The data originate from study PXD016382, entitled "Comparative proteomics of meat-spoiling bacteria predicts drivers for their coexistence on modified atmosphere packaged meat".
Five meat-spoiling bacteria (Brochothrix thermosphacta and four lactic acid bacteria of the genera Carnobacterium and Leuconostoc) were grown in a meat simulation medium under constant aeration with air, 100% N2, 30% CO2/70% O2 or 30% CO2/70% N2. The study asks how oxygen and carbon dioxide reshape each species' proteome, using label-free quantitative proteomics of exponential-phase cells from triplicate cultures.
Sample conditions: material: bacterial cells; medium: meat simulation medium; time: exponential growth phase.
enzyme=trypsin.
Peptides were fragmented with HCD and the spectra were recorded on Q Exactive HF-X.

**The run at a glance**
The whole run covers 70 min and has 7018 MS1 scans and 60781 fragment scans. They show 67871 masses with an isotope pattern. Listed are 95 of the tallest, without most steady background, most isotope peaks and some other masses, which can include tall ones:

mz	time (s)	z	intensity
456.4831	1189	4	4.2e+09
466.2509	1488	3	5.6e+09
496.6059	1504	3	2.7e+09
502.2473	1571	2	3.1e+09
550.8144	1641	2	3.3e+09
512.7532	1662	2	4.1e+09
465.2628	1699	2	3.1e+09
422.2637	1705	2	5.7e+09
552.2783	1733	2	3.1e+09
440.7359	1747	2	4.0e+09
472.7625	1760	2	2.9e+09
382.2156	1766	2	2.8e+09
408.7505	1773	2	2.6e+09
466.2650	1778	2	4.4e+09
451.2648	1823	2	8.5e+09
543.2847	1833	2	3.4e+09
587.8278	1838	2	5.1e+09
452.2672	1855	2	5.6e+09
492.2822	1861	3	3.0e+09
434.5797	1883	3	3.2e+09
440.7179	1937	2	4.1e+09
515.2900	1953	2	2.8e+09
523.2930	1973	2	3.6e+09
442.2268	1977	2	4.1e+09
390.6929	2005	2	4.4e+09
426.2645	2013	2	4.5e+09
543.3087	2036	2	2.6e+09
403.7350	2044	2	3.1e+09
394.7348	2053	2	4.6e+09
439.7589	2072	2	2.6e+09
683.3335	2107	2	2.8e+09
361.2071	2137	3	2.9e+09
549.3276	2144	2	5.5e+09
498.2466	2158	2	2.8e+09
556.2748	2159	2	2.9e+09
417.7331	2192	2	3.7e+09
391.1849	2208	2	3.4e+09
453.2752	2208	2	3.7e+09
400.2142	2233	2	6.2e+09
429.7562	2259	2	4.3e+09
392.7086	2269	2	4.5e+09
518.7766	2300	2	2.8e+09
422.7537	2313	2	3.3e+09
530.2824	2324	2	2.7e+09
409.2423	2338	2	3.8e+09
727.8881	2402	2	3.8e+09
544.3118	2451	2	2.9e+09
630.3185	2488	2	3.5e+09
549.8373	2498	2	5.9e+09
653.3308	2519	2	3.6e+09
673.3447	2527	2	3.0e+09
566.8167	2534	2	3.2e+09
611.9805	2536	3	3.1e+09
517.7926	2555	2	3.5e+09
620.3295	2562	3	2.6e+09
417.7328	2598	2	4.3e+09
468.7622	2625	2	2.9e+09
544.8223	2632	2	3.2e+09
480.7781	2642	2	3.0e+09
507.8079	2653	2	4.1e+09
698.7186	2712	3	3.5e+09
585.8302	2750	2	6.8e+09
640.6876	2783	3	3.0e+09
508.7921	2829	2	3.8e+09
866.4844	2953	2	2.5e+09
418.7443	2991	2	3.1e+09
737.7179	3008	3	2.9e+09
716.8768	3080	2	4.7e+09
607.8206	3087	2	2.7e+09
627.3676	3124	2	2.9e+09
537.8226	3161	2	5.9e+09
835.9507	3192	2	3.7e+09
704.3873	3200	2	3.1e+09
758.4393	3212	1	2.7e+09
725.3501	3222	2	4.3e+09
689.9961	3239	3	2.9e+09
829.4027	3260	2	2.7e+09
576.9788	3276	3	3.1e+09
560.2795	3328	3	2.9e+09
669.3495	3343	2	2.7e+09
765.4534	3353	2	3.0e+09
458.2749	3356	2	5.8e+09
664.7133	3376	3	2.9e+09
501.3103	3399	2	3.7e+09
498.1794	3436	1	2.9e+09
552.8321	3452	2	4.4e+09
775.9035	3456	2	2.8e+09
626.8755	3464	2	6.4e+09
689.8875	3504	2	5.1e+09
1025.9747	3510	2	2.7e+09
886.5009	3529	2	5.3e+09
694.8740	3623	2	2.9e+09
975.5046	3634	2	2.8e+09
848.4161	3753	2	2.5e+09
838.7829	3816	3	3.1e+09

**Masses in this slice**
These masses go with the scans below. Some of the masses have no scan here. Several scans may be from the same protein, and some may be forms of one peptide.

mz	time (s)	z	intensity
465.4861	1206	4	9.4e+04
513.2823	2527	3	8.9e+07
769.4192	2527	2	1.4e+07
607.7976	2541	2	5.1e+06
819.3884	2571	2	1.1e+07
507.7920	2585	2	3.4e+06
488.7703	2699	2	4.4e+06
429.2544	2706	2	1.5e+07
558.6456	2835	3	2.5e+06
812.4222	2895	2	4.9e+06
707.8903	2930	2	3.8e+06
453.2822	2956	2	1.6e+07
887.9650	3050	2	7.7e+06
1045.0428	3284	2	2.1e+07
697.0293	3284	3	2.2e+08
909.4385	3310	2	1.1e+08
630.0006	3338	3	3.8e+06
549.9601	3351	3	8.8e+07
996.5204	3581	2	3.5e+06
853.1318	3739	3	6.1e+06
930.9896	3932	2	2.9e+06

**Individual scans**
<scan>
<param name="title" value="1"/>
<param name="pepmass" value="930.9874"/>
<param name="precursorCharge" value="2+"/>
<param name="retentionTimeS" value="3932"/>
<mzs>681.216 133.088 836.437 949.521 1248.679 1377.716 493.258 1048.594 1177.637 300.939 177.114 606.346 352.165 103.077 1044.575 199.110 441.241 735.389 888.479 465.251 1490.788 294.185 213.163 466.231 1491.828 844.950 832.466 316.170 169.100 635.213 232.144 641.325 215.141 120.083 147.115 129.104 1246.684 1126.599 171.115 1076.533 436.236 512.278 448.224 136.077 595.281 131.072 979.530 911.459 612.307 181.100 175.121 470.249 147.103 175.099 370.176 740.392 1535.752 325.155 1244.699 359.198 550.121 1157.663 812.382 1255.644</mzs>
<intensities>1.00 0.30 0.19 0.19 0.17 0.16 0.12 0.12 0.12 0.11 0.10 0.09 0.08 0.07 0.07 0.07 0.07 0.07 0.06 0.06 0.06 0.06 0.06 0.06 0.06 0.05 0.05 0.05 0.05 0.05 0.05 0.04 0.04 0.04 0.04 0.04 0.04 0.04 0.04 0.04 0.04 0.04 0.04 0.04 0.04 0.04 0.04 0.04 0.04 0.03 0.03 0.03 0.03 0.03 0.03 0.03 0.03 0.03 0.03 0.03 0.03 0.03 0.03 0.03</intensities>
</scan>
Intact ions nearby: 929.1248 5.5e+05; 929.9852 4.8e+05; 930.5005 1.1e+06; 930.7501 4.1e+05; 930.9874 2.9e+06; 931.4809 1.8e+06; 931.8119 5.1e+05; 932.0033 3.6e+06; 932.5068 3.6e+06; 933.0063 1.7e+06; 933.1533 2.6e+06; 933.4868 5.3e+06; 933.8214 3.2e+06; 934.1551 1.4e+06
Best hit: unassigned

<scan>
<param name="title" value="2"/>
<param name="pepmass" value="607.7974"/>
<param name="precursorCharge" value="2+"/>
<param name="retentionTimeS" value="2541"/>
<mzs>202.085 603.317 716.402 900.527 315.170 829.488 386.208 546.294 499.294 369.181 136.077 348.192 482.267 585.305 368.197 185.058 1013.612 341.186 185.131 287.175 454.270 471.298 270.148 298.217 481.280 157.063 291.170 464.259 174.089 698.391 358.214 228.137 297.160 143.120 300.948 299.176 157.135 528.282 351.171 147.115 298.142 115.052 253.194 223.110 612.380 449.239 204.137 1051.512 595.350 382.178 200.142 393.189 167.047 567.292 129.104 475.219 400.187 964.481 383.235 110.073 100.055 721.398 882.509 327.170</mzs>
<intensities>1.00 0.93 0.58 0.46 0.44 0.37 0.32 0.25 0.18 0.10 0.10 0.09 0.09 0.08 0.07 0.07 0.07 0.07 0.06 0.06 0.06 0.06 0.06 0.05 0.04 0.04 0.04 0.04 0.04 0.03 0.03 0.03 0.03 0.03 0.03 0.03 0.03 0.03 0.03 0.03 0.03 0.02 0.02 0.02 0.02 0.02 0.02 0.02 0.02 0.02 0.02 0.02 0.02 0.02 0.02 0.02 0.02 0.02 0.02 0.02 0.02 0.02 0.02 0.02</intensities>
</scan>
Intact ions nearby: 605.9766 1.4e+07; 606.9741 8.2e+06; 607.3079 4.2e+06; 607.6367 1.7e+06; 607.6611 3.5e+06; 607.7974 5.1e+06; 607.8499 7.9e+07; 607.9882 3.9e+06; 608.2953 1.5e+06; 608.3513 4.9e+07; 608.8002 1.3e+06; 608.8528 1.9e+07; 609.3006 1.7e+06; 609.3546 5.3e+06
Best hit: YSDQAQDFLK
Estimated probability: 0.90
Source protein: ATP-dependent RecD2 DNA helicase (recD2, A0AB35G0G6)
Marked peaks: imm(Y) at 136.077, y(1) at 147.115, a(2) at 223.110, y(6) at 721.398, y(8) at 964.481, y(9) at 1051.512

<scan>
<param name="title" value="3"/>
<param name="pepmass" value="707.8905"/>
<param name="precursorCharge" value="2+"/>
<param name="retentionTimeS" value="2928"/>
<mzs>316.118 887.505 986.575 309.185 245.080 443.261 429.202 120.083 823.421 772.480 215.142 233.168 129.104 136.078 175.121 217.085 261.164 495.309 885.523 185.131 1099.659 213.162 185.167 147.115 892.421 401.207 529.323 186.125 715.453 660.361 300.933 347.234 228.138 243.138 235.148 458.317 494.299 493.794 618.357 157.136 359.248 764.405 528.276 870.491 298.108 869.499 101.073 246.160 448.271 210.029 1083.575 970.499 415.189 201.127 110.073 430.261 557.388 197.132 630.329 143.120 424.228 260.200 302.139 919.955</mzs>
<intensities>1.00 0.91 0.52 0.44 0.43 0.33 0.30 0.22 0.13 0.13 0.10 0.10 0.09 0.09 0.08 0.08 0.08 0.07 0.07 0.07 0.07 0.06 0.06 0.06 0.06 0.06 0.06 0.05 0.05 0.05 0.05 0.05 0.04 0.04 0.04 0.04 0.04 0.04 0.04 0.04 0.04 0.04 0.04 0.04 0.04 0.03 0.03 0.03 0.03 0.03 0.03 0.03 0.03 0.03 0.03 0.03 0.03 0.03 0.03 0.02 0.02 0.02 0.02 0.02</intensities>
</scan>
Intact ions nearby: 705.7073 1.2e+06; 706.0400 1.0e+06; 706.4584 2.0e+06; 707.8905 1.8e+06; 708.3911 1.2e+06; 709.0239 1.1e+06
Best hit: DEALVN[Deamidated]GSAVVLAR
Estimated probability: 0.99
Source protein: Uncharacterized protein (KIJ07_06575, A0ABS7V425)
Marked peaks: AL-CO internal at 157.136, y(1) at 175.121, AL internal at 185.131, LV-CO internal at 185.167, LV internal at 213.162, a(2) at 217.085, b(2) at 245.080, y(2) at 246.160, b(3)-H2O at 298.108, b(3) at 316.118, y(3) at 359.248, a(4) at 401.207, b(4) at 429.202, y(4) at 458.317, y(10)^2+ at 493.794, y(10)^2+ isotope at 494.299, b(5) at 528.276, y(5) at 557.388, y(7) at 715.453, y(8) at 772.480, y(9)-H2O at 869.499, y(9)-NH3 at 870.491, y(9) at 887.505, y(10) at 986.575, y(11) at 1099.659

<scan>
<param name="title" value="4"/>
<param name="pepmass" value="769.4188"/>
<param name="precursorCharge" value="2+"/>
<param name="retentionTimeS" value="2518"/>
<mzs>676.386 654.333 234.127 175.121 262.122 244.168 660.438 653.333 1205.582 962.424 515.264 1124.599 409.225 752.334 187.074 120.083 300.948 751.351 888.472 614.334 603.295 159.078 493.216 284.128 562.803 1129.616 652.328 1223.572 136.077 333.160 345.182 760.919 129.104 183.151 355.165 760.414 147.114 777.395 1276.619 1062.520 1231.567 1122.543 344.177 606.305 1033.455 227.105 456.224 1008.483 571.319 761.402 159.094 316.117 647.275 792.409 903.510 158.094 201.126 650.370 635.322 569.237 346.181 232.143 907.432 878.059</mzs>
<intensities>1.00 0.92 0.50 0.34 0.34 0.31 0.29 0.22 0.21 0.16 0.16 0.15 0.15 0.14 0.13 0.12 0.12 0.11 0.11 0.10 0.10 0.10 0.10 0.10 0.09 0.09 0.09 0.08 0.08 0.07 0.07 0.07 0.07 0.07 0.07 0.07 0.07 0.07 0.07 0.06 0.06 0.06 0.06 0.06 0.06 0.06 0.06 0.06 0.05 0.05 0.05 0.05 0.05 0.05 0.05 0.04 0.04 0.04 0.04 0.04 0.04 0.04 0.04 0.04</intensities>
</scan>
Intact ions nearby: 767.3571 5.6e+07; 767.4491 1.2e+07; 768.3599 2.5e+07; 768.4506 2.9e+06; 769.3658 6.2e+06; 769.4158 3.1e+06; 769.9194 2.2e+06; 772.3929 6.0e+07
Best hit: GEPIPRPGVPESFR
Estimated probability: 0.99
Source protein: DNA-directed RNA polymerase subunit beta (rpoB, A0AB35G0Y6)
Marked peaks: imm(F) at 120.083, y(1)-NH3 at 158.094, a(2) at 159.078, y(1) at 175.121, b(2) at 187.074, b(3) at 284.128, y(3) at 409.225, y(10)-NH3^2+ at 562.803, y(10)^2+ at 571.319, y(5) at 635.322, b(6) at 650.370, y(12)^2+ at 676.386, parent-H2O^2+ at 760.414, parent-H2O^2+ isotope at 760.919, y(8) at 888.472, b(9) at 903.510, y(10)-NH3 at 1124.599, b(11) at 1129.616

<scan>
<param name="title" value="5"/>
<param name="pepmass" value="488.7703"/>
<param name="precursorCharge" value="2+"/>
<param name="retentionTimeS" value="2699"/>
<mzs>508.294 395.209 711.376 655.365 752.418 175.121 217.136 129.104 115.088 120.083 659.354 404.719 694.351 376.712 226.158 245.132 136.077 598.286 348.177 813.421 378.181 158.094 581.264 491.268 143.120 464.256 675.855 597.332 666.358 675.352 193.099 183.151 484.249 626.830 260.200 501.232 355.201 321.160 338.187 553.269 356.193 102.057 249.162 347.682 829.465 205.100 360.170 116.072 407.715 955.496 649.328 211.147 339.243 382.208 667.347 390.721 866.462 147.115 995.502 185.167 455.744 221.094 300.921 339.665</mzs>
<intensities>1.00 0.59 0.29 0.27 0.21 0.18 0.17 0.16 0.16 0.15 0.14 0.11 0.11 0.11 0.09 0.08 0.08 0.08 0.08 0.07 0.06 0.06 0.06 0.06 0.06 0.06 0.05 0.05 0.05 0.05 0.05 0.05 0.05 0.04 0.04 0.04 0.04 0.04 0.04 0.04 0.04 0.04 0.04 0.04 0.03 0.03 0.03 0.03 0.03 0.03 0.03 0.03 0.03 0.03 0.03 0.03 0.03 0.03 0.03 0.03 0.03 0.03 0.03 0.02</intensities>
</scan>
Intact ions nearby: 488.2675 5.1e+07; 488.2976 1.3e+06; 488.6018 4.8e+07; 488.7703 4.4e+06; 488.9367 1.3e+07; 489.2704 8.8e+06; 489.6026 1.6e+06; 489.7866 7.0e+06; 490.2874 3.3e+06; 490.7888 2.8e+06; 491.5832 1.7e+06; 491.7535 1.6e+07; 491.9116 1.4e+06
Best hit: FGIGADIAGR
Estimated probability: 0.90
Source protein: ATP-dependent RecD2 DNA helicase (recD2, A0AB35G0G6)
Marked peaks: imm(F) at 120.083, y(1)-NH3 at 158.094, y(1) at 175.121, b(2) at 205.100, y(7) at 659.354, y(9) at 829.465

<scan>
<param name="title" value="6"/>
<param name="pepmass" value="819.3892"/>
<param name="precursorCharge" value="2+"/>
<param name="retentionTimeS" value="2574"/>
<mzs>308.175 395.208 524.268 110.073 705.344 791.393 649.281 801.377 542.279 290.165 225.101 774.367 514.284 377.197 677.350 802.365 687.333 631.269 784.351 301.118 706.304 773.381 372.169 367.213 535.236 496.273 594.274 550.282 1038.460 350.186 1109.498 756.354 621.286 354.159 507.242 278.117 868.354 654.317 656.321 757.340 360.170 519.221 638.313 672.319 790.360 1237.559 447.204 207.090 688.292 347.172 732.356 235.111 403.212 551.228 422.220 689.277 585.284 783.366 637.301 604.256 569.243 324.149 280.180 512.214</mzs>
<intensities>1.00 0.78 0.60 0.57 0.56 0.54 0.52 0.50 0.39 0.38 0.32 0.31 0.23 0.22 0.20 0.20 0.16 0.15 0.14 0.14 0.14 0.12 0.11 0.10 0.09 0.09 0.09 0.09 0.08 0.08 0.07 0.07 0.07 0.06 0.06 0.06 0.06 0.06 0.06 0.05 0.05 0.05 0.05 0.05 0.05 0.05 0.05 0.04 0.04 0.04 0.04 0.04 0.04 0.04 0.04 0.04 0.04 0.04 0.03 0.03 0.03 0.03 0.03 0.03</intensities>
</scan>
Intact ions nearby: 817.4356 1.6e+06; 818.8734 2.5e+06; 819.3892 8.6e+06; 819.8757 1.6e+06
Best hit: unidentified

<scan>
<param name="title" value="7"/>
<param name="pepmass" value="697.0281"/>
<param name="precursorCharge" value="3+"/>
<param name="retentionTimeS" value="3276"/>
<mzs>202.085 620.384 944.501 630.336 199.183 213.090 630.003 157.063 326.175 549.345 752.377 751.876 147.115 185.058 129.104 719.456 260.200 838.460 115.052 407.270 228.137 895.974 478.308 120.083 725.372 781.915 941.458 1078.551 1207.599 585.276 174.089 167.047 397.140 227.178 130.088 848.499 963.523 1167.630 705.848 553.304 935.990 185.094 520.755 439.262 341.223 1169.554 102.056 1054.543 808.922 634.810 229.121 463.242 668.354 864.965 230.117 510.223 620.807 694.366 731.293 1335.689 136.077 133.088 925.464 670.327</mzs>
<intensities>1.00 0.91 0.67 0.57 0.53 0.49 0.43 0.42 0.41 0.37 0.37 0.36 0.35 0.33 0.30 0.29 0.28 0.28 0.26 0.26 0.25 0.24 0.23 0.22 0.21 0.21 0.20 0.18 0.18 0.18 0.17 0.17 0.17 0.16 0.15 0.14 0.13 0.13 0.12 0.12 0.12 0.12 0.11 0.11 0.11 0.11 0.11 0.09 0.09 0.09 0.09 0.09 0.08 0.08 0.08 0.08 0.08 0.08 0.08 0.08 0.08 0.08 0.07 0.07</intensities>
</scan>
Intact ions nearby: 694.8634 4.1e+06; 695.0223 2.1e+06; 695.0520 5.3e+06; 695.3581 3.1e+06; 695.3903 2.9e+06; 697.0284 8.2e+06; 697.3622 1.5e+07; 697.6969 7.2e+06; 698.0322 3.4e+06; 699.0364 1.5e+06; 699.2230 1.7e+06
Best hit: SNPDLLNKEDDEVAAAFLK
Estimated probability: 0.99
Source protein: DNA-directed RNA polymerase subunit beta (rpoB, A0AB35G0Y6)
Marked peaks: imm(E) at 102.056, imm(F) at 120.083, y(1)-H2O at 129.104, y(1)-NH3 at 130.088, y(1) at 147.115, a(2) at 174.089, b(2)-NH3 at 185.058, PD-CO internal at 185.094, LL-CO internal at 199.183, b(2) at 202.085, PD internal at 213.090, LL internal at 227.178, LN internal at 228.137, DL internal at 229.121, y(2) at 260.200, PDL internal at 326.175, LLN internal at 341.223, b(4)-NH3 at 397.140, y(3) at 407.270, PDLL internal at 439.262, y(4) at 478.308, b(5)-NH3 at 510.223, y(5) at 549.345, PDLLN internal at 553.304, y(6) at 620.384, y(17)^3+ at 630.003, y(17)^3+ isotope at 630.336, y(12)^2+ at 668.354, y(7) at 719.456, y(13)^2+ at 725.372, y(14)^2+ at 781.915, y(15)^2+ at 838.460, y(8) at 848.499, y(16)^2+ at 895.974, y(17)-NH3^2+ at 935.990, y(17)^2+ at 944.501, y(9) at 963.523, y(10) at 1078.551, y(11) at 1207.599, y(12) at 1335.689

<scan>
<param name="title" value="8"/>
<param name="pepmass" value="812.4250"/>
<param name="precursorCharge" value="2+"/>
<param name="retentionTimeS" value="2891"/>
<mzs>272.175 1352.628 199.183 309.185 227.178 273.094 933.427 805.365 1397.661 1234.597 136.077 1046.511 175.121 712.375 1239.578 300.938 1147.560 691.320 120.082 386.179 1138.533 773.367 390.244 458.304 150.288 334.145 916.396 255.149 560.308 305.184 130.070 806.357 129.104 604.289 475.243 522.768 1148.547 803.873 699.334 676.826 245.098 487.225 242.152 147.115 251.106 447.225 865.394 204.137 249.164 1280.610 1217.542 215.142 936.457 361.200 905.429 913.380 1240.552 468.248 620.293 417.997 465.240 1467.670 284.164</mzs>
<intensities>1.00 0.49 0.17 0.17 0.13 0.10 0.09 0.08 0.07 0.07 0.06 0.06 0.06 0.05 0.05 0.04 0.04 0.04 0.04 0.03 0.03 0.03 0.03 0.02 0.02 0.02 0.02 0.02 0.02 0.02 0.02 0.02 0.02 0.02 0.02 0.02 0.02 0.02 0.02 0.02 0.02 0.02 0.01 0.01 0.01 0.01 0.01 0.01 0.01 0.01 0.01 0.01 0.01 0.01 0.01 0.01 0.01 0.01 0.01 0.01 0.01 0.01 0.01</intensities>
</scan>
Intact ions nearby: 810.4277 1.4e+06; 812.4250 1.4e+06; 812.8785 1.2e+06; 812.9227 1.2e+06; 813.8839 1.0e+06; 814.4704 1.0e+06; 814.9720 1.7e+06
Best hit: LIYSTLQNSENWR
Estimated probability: 0.90
Source protein: Uncharacterized protein (KIJ07_06575, A0ABS7V425)
Marked peaks: imm(Y) at 136.077, y(1) at 175.121, a(2) at 199.183, b(2) at 227.178, y(2) at 361.200, b(3) at 390.244, IYST internal at 465.240, y(3) at 475.243, b(5)-H2O at 560.308, y(4) at 604.289, y(5) at 691.320, y(11)^2+ at 699.334, y(6) at 805.365, y(7)-NH3 at 916.396, y(7) at 933.427, y(8) at 1046.511, y(9) at 1147.560, y(10) at 1234.597, y(11) at 1397.661

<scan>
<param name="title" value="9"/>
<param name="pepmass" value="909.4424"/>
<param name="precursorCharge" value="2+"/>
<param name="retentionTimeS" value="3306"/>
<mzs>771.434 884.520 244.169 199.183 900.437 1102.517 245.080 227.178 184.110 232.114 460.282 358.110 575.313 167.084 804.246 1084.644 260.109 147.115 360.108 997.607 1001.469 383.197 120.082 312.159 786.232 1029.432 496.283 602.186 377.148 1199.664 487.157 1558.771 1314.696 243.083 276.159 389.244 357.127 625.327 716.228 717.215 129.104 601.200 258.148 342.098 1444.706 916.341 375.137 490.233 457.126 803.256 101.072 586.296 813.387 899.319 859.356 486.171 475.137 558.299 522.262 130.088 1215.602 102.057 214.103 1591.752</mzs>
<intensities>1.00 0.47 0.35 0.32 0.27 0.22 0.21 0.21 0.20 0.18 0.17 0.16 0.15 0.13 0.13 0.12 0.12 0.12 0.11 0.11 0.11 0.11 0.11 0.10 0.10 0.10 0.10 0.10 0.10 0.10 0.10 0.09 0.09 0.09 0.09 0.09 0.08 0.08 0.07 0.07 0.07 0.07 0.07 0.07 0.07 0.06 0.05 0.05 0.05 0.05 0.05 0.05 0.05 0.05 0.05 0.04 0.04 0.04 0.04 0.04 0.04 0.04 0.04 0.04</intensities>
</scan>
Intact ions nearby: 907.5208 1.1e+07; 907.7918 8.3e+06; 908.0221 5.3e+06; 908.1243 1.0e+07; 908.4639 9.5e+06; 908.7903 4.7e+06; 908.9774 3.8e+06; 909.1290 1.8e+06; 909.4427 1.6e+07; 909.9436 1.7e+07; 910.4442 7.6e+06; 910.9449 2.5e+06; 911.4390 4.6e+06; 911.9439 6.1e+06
Best hit: QMDEDDSILPVDALEK
Estimated probability: 0.99
Source protein: DNA-directed RNA polymerase subunit beta (rpoB, A0AB35G0Y6)
Marked peaks: a(1) at 101.072, imm(E) at 102.057, y(1)-H2O at 129.104, y(1)-NH3 at 130.088, y(1) at 147.115, a(2) at 232.114, b(2)-NH3 at 243.083, DE internal at 245.080, y(2)-H2O at 258.148, b(2) at 260.109, y(2) at 276.159, PVD internal at 312.159, DED-H2O internal at 342.098, b(3)-H2O at 357.127, b(3)-NH3 at 358.110, DED internal at 360.108, b(3) at 375.137, PVDA internal at 383.197, y(3) at 389.244, y(4) at 460.282, DEDD internal at 475.137, b(4)-H2O at 486.171, b(4)-NH3 at 487.157, PVDAL internal at 496.283, y(5) at 575.313, b(5)-H2O at 601.200, b(5)-NH3 at 602.186, PVDALE internal at 625.327, b(6)-H2O at 716.228, b(6)-NH3 at 717.215, y(7) at 771.434, b(7)-H2O at 803.256, b(7)-NH3 at 804.246, y(8) at 884.520, parent-H2O^2+ at 900.437, b(8)-H2O at 916.341, y(9) at 997.607, b(9)-H2O at 1029.432, y(10) at 1084.644, y(11) at 1199.664, y(12) at 1314.696, y(14) at 1558.771
Another precursor seems to contribute: LIFDNLTTSYQYDPK, charge 2, m/z 909.46; its peaks: b(2) at 227.178, y(2) at 244.169, y(4) at 522.262, y(6) at 813.387, y(8) at 1001.469, y(9) at 1102.517, y(10) at 1215.602, y(13) at 1591.752

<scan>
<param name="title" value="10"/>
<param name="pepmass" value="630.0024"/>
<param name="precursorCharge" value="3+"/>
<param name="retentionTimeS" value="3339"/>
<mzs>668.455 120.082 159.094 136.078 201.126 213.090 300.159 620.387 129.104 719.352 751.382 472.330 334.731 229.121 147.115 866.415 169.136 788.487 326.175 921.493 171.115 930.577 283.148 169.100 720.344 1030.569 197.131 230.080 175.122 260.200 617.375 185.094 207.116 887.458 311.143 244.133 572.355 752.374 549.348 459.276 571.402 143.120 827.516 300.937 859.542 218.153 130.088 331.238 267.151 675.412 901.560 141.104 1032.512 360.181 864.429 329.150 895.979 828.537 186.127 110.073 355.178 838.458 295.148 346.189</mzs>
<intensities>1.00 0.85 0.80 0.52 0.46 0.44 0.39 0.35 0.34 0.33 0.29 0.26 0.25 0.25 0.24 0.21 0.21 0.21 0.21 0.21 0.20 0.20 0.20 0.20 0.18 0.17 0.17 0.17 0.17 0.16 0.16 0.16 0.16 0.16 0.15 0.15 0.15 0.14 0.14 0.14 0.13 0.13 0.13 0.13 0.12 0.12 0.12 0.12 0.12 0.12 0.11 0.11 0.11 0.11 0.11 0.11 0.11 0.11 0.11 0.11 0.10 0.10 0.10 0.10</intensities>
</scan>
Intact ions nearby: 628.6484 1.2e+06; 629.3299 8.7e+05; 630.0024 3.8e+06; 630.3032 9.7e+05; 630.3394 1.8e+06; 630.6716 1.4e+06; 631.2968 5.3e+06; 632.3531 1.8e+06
Relative to scan 7, the neutral mass is about 201.08 Da lighter. Recurring here: that scan's y(1), y(2), y(5), y(6), y(15)^2+ and y(16)^2+.
Best hit: PDLLNKEDDEVAAAFLK
Estimated probability: 0.90
Source protein: DNA-directed RNA polymerase subunit beta (rpoB, A0AB35G0Y6)
Marked peaks: imm(F) at 120.082, y(1)-H2O at 129.104, y(1)-NH3 at 130.088, y(1) at 147.115, a(2) at 185.094, b(2) at 213.090, y(2) at 260.200, EVA internal at 300.159, b(3) at 326.175, y(5) at 549.348, y(6) at 620.387, y(15)^2+ at 838.458, y(16)-NH3^2+ at 887.458, y(16)^2+ at 895.979

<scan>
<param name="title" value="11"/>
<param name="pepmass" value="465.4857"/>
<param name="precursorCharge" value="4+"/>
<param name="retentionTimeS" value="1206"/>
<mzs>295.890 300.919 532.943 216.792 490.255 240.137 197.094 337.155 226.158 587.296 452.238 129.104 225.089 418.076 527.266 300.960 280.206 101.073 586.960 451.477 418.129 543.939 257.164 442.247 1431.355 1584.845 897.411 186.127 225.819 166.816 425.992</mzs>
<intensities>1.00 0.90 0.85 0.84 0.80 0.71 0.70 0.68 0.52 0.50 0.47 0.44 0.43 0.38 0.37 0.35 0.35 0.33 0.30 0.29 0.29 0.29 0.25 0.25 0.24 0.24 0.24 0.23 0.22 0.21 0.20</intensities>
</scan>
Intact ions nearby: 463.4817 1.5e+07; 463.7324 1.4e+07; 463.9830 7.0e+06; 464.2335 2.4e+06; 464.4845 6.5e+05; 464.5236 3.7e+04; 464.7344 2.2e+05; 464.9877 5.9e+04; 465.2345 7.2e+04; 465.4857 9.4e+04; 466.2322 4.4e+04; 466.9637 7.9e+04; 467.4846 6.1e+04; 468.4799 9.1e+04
Best hit: unassigned

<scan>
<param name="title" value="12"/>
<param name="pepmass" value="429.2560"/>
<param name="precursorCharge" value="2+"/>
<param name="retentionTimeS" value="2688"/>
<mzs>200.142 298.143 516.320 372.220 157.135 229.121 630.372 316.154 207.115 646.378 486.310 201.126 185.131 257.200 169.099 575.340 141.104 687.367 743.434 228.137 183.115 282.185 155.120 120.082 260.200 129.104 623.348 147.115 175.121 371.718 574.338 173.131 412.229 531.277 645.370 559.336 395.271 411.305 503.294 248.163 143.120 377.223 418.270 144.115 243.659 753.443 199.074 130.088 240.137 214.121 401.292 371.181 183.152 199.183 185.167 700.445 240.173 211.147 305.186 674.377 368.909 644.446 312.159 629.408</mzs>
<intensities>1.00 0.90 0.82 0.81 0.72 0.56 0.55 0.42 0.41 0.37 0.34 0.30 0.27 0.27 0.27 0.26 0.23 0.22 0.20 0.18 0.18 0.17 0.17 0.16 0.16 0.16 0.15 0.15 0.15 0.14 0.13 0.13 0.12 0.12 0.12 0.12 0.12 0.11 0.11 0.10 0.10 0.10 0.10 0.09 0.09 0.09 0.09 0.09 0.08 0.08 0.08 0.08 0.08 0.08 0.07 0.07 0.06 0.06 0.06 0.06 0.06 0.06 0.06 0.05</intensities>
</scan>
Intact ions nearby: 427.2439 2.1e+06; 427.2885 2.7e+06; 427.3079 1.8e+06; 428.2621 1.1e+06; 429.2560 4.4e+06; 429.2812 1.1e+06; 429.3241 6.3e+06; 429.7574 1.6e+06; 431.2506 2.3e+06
Best hit: NIAMPALK
Estimated probability: 0.98
Source protein: Uncharacterized protein (KIJ07_06575, A0ABS7V425)
Marked peaks: y(1)-H2O at 129.104, y(1)-NH3 at 130.088, y(1) at 147.115, a(2) at 200.142, b(2) at 228.137, y(2) at 260.200, y(5) at 559.336, y(6) at 630.372

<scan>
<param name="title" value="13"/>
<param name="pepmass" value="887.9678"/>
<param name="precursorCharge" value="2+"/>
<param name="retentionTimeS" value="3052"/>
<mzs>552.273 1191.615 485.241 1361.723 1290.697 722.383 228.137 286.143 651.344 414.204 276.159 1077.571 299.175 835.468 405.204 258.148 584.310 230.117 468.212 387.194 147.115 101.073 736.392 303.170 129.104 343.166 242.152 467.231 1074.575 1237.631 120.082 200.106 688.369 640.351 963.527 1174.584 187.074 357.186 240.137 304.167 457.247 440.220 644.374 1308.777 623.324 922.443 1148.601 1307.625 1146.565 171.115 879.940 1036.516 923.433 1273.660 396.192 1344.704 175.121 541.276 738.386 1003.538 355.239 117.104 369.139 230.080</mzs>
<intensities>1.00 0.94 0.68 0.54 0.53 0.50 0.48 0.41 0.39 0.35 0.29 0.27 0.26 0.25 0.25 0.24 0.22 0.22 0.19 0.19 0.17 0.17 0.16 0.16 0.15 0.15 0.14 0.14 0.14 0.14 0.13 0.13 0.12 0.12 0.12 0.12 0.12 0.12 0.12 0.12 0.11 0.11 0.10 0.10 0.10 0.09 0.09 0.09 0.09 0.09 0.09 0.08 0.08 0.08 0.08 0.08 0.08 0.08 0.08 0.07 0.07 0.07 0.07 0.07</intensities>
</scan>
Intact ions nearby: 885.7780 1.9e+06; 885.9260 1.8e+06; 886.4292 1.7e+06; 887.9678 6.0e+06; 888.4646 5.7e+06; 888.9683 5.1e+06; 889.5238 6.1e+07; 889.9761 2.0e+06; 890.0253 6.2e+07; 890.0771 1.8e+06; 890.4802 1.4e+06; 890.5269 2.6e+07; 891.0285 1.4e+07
Best hit: ADVQAVNNQLAVFEEK
Estimated probability: 0.99
Source protein: Uncharacterized protein (KIJ07_06575, A0ABS7V425)
Marked peaks: imm(Q) at 101.073, imm(F) at 120.082, y(1)-H2O at 129.104, y(1) at 147.115, AV internal at 171.115, b(2) at 187.074, QA internal at 200.106, VQ internal at 228.137, QL internal at 242.152, a(3) at 258.148, y(2) at 276.159, b(3) at 286.143, VQA internal at 299.175, DVQ internal at 343.166, y(3)-H2O at 387.194, b(4)-H2O at 396.192, y(3) at 405.204, b(4) at 414.204, a(5) at 457.247, b(5)-H2O at 467.231, b(5)-NH3 at 468.212, b(5) at 485.241, y(4) at 552.273, b(6) at 584.310, y(5) at 651.344, y(6) at 722.383, y(13)-H2O^2+ at 736.392, y(7) at 835.468, b(9)-H2O at 922.443, b(9)-NH3 at 923.433, y(8) at 963.527, b(10)-NH3 at 1036.516, y(9) at 1077.571, y(10)-NH3 at 1174.584, y(10) at 1191.615, y(11)-NH3 at 1273.660, y(12)-NH3 at 1344.704, y(12) at 1361.723

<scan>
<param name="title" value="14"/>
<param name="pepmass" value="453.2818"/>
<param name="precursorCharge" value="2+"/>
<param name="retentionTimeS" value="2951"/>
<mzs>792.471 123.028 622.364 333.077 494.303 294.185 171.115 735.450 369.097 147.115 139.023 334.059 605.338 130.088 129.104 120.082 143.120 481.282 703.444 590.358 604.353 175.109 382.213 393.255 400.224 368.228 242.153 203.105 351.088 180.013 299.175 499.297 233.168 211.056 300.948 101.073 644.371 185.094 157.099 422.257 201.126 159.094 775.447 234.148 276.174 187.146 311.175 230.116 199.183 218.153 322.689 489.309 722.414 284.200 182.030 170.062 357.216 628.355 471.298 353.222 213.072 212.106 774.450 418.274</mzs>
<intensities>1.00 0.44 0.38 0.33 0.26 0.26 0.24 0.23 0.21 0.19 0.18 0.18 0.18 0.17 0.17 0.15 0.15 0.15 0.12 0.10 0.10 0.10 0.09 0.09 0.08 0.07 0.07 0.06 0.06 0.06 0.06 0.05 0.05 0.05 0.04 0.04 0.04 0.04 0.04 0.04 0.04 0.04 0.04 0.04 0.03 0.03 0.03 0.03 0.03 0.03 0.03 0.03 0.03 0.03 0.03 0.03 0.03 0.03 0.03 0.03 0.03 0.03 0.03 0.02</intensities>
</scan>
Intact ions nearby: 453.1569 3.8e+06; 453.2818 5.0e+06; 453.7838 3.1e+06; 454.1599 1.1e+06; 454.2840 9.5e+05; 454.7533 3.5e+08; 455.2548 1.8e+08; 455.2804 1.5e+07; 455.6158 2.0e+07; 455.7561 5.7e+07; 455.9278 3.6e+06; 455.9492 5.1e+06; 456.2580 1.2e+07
Best hit: LGIQTVFK
Estimated probability: 0.99
Source protein: Uncharacterized protein (KIJ07_06575, A0ABS7V425)
Marked peaks: imm(Q) at 101.073, imm(F) at 120.082, y(1)-H2O at 129.104, y(1)-NH3 at 130.088, a(2) at 143.120, y(1) at 147.115, b(2) at 171.115, TV internal at 201.126, QT-H2O internal at 212.106, QT internal at 230.116, IQ internal at 242.153, y(2)-H2O at 276.174, b(3) at 284.200, y(2) at 294.185, GIQ internal at 299.175, y(6)^2+ at 368.228, y(3) at 393.255, GIQT internal at 400.224, y(4) at 494.303, y(5)-H2O at 604.353, y(5)-NH3 at 605.338, y(5) at 622.364, y(6) at 735.450, y(7)-NH3 at 775.447, y(7) at 792.471

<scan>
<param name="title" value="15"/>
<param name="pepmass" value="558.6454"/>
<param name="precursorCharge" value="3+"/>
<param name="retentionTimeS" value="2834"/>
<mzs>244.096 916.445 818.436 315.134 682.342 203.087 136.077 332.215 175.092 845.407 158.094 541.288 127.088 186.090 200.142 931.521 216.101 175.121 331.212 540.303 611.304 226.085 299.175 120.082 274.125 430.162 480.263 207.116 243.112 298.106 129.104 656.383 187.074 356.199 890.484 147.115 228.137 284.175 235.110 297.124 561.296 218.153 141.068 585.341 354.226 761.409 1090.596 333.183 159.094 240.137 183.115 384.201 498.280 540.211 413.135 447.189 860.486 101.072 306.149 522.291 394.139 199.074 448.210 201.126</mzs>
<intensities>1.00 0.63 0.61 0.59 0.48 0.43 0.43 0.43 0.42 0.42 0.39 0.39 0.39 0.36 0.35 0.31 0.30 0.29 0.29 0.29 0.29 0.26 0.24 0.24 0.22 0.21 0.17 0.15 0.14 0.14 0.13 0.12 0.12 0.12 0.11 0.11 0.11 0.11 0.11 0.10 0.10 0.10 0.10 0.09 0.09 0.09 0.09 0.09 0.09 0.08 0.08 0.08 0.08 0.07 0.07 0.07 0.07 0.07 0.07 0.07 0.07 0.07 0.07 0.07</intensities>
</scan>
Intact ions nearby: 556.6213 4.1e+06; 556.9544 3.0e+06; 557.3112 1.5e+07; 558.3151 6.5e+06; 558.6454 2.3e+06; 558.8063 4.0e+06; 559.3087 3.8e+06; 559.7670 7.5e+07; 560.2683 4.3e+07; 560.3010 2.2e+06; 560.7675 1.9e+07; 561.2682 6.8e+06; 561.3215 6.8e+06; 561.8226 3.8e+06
Best hit: NLNQLSLAYATTVHK isolated at M+1
Estimated probability: 0.70
Source protein: ATP-dependent RecD2 DNA helicase (recD2, A0AB35G0G6), if the peptide is right
Marked peaks: imm(Q) at 101.072, y(1)-H2O at 129.104, imm(Y) at 136.077, y(1) at 147.115, a(2) at 200.142, b(2) at 228.137, y(2) at 284.175, y(5) at 585.341, y(6) at 656.383, y(8) at 890.484, y(10) at 1090.596

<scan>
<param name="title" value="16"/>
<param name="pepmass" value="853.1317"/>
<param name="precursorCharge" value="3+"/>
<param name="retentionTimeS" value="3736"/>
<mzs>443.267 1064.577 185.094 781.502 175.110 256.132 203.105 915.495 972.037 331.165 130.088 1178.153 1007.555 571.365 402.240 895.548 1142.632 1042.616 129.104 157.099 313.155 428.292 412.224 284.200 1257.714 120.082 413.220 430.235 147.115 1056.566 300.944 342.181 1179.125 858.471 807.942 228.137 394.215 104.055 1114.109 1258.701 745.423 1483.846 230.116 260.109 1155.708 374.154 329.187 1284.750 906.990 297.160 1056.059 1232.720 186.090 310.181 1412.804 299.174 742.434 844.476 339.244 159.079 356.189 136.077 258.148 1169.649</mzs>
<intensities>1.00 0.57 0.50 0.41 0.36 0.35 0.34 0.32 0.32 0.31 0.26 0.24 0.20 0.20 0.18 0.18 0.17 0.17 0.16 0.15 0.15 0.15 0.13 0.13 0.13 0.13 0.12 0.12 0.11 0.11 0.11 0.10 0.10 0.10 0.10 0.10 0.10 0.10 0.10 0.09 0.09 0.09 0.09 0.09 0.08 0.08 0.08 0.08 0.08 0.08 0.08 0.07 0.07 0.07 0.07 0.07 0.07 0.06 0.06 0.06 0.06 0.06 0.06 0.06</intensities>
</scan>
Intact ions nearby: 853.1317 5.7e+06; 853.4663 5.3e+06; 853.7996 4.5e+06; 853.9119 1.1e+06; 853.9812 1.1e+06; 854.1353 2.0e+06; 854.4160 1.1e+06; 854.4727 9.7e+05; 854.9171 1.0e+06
Best hit: TTAGVNALNTMAQELFNPIKPAQK
Estimated probability: 0.99
Source protein: ATP-dependent RecD2 DNA helicase (recD2, A0AB35G0G6)
Marked peaks: imm(M) at 104.055, imm(F) at 120.082, y(1)-H2O at 129.104, y(1)-NH3 at 130.088, y(1) at 147.115, GV internal at 157.099, a(2) at 175.110, b(2)-H2O at 185.094, NA internal at 186.090, b(2) at 203.105, LN internal at 228.137, TAG internal at 230.116, b(3)-H2O at 256.132, y(2)-NH3 at 258.148, PAQ internal at 297.160, NAL internal at 299.174, b(4)-H2O at 313.155, y(3)-NH3 at 329.187, b(4) at 331.165, PIK internal at 339.244, AGVN internal at 342.181, a(5) at 402.240, b(5)-H2O at 412.224, NALN internal at 413.220, b(5) at 430.235, y(4) at 443.267, y(5) at 571.365, y(13)^2+ at 742.434, y(7) at 781.502, y(14)^2+ at 807.942, y(15)^2+ at 858.471, y(8) at 895.548, y(16)^2+ at 915.495, y(17)^2+ at 972.037, y(18)^2+ at 1007.555, y(9) at 1042.616, y(19)-NH3^2+ at 1056.059, y(19)-NH3^2+ isotope at 1056.566, y(19)^2+ at 1064.577, y(20)^2+ at 1114.109, y(21)^2+ at 1142.632, y(10) at 1155.708, y(22)^2+ at 1178.153, y(11) at 1284.750, y(12) at 1412.804, y(13) at 1483.846

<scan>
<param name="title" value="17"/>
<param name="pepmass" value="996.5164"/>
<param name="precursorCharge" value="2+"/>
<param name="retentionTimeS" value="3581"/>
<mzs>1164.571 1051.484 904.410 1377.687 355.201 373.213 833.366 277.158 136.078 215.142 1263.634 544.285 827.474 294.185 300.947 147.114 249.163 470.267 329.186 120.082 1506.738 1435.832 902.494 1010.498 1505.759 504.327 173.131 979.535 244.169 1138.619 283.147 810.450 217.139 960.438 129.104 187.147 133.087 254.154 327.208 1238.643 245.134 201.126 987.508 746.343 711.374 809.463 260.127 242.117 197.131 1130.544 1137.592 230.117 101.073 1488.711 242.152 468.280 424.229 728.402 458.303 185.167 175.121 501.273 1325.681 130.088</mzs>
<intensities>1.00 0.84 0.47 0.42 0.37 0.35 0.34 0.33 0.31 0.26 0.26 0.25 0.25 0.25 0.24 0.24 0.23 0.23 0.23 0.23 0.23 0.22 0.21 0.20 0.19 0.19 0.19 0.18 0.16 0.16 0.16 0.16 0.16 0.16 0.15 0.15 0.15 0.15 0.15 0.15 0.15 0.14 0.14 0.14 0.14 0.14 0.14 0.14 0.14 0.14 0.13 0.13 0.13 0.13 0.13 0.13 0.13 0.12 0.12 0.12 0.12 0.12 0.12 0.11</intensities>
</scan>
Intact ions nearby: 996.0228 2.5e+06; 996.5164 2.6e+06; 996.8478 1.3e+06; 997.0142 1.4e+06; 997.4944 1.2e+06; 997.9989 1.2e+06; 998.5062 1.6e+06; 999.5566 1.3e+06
Best hit: ITGTLQNVIFASSDSYFK isolated at M+1
Estimated probability: 0.90
Source protein: ATP-dependent RecD2 DNA helicase (recD2, A0AB35G0G6)
Marked peaks: imm(Q) at 101.073, imm(F) at 120.082, y(1)-H2O at 129.104, y(1)-NH3 at 130.088, imm(Y) at 136.078, y(1) at 147.114, a(2) at 187.147, b(2)-H2O at 197.131, b(2) at 215.142, TGT-H2O internal at 242.117, LQ internal at 242.152, a(3) at 244.169, b(3)-H2O at 254.154, TGT internal at 260.127, y(2)-NH3 at 277.158, y(2) at 294.185, NVI internal at 327.208, b(4)-H2O at 355.201, b(4) at 373.213, y(4) at 544.285, b(7)-NH3 at 711.374, b(7) at 728.402, y(6) at 746.343, b(8)-H2O at 809.463, b(8)-NH3 at 810.450, b(8) at 827.474, y(8) at 904.410, parent-NH3^2+ at 987.508, y(9) at 1051.484, y(10) at 1164.571, y(11) at 1263.634, y(12) at 1377.687, y(13)-NH3 at 1488.711

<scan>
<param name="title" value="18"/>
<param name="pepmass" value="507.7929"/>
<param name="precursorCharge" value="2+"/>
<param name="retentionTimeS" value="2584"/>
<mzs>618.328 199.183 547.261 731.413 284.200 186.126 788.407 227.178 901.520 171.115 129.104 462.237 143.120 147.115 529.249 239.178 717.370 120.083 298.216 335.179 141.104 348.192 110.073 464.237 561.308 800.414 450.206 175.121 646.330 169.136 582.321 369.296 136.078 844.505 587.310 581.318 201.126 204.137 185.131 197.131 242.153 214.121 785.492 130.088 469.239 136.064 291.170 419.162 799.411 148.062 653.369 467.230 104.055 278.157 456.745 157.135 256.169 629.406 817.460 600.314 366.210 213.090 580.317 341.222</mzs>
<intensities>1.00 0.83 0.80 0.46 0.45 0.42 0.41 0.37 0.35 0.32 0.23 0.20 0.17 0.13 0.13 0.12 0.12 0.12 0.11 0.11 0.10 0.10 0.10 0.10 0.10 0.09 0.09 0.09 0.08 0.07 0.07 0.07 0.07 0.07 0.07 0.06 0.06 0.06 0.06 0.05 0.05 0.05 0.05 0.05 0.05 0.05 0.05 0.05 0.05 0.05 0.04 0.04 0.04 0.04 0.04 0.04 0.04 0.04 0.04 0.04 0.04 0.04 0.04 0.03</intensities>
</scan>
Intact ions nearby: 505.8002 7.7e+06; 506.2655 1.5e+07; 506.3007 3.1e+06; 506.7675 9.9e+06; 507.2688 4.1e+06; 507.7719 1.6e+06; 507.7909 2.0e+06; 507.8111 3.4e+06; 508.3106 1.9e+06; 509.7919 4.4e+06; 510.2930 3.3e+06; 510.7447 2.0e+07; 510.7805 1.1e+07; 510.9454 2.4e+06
Best hit: LLAAVPN[Deamidated]GMK
Estimated probability: 0.99
Source protein: ATP-dependent RecD2 DNA helicase (recD2, A0AB35G0G6)
Marked peaks: imm(M) at 104.055, y(1)-H2O at 129.104, y(1)-NH3 at 130.088, y(1) at 147.115, a(2) at 199.183, b(2) at 227.178, AAV internal at 242.153, LAA internal at 256.169, y(2) at 278.157, b(3) at 298.216, y(3) at 335.179, y(4) at 450.206, y(5) at 547.261, y(6) at 646.330, y(7) at 717.370, y(8) at 788.407

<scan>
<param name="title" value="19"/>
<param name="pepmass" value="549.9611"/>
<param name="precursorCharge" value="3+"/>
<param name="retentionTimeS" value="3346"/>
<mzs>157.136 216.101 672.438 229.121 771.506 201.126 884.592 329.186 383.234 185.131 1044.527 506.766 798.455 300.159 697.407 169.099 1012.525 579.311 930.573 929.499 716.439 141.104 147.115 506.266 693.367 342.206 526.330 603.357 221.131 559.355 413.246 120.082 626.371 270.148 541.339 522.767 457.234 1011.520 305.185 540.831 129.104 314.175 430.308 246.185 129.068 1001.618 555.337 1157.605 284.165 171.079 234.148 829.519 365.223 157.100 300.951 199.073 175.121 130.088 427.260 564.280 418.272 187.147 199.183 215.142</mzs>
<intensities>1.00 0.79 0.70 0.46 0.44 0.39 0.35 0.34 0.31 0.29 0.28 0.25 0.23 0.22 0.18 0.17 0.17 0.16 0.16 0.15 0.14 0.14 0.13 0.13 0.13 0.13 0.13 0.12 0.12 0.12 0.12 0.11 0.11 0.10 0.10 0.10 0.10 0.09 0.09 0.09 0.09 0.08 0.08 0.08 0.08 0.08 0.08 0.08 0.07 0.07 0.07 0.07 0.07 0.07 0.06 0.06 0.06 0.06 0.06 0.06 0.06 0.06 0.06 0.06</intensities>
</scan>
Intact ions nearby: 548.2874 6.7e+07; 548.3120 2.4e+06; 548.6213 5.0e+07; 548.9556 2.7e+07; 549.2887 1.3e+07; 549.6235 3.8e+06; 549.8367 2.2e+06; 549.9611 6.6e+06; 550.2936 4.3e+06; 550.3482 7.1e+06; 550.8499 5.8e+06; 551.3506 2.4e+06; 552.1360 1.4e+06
Best hit: EAIIPYLDELADSAK
Estimated probability: 0.90
Source protein: Shikimate dehydrogenase (NADP(+)) (aroE, A0A1D2LAQ0, Brochothrix thermosphacta)
Marked peaks: y(1)-H2O at 129.104, y(1)-NH3 at 130.088, y(1) at 147.115, y(2)-NH3 at 201.126, y(3) at 305.185, b(3) at 314.175, b(4) at 427.260, b(9) at 1044.527
Another precursor seems to contribute: TNLVLEAIVK, charge 2, m/z 550.35; its peaks: b(2) at 216.101, y(2) at 246.185, b(3) at 329.186, y(4) at 430.308, b(5) at 541.339, y(5) at 559.355, y(6) at 672.438, y(7) at 771.506, y(8) at 884.592

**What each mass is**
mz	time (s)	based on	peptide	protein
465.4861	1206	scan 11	unassigned	-
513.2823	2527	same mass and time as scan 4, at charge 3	GEPIPRPGVPESFR	rpoB
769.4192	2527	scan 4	GEPIPRPGVPESFR	rpoB
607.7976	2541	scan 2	YSDQAQDFLK	recD2
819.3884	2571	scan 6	unassigned	-
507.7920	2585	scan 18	LLAAVPN[Deamidated]GMK	recD2
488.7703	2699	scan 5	FGIGADIAGR	recD2
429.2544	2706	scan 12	NIAMPALK	Uncharacterized protein (A0ABS7V425)
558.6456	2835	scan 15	NLNQLSLAYATTVHK isolated at M+1 (uncertain)	recD2, if the peptide is right
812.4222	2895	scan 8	LIYSTLQNSENWR	Uncharacterized protein (A0ABS7V425)
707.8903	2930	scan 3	DEALVN[Deamidated]GSAVVLAR	Uncharacterized protein (A0ABS7V425)
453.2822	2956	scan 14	LGIQTVFK	Uncharacterized protein (A0ABS7V425)
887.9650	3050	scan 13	ADVQAVNNQLAVFEEK	Uncharacterized protein (A0ABS7V425)
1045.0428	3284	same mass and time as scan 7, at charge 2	SNPDLLNKEDDEVAAAFLK	rpoB
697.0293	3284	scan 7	SNPDLLNKEDDEVAAAFLK	rpoB
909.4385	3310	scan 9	QMDEDDSILPVDALEK	rpoB
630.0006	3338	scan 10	PDLLNKEDDEVAAAFLK	rpoB
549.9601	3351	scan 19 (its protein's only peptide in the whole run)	EAIIPYLDELADSAK	aroE (rests on one peptide)
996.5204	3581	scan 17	ITGTLQNVIFASSDSYFK isolated at M+1	recD2
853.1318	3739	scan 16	TTAGVNALNTMAQELFNPIKPAQK	recD2
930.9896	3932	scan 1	unassigned	-

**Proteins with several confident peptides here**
- Scans 2, 5, 16, 17 and 18: 5 peptides of ATP-dependent RecD2 DNA helicase (recD2, A0AB35G0G6). These scans cover residues 11-28, 165-174, 378-387, 456-465 and 573-596 of its 794 residues. Scan 15 may belong here too.
- Scans 3, 8, 12, 13 and 14: 5 peptides of Uncharacterized protein (KIJ07_06575, A0ABS7V425). These scans cover residues 107-128, 139-146, 183-195 and 229-244 of its 244 residues.
- Scans 4, 7, 9 and 10: 4 peptides of DNA-directed RNA polymerase subunit beta (rpoB, A0AB35G0Y6). These scans cover residues 1114-1127, 1154-1169 and 1173-1191 of its 1204 residues.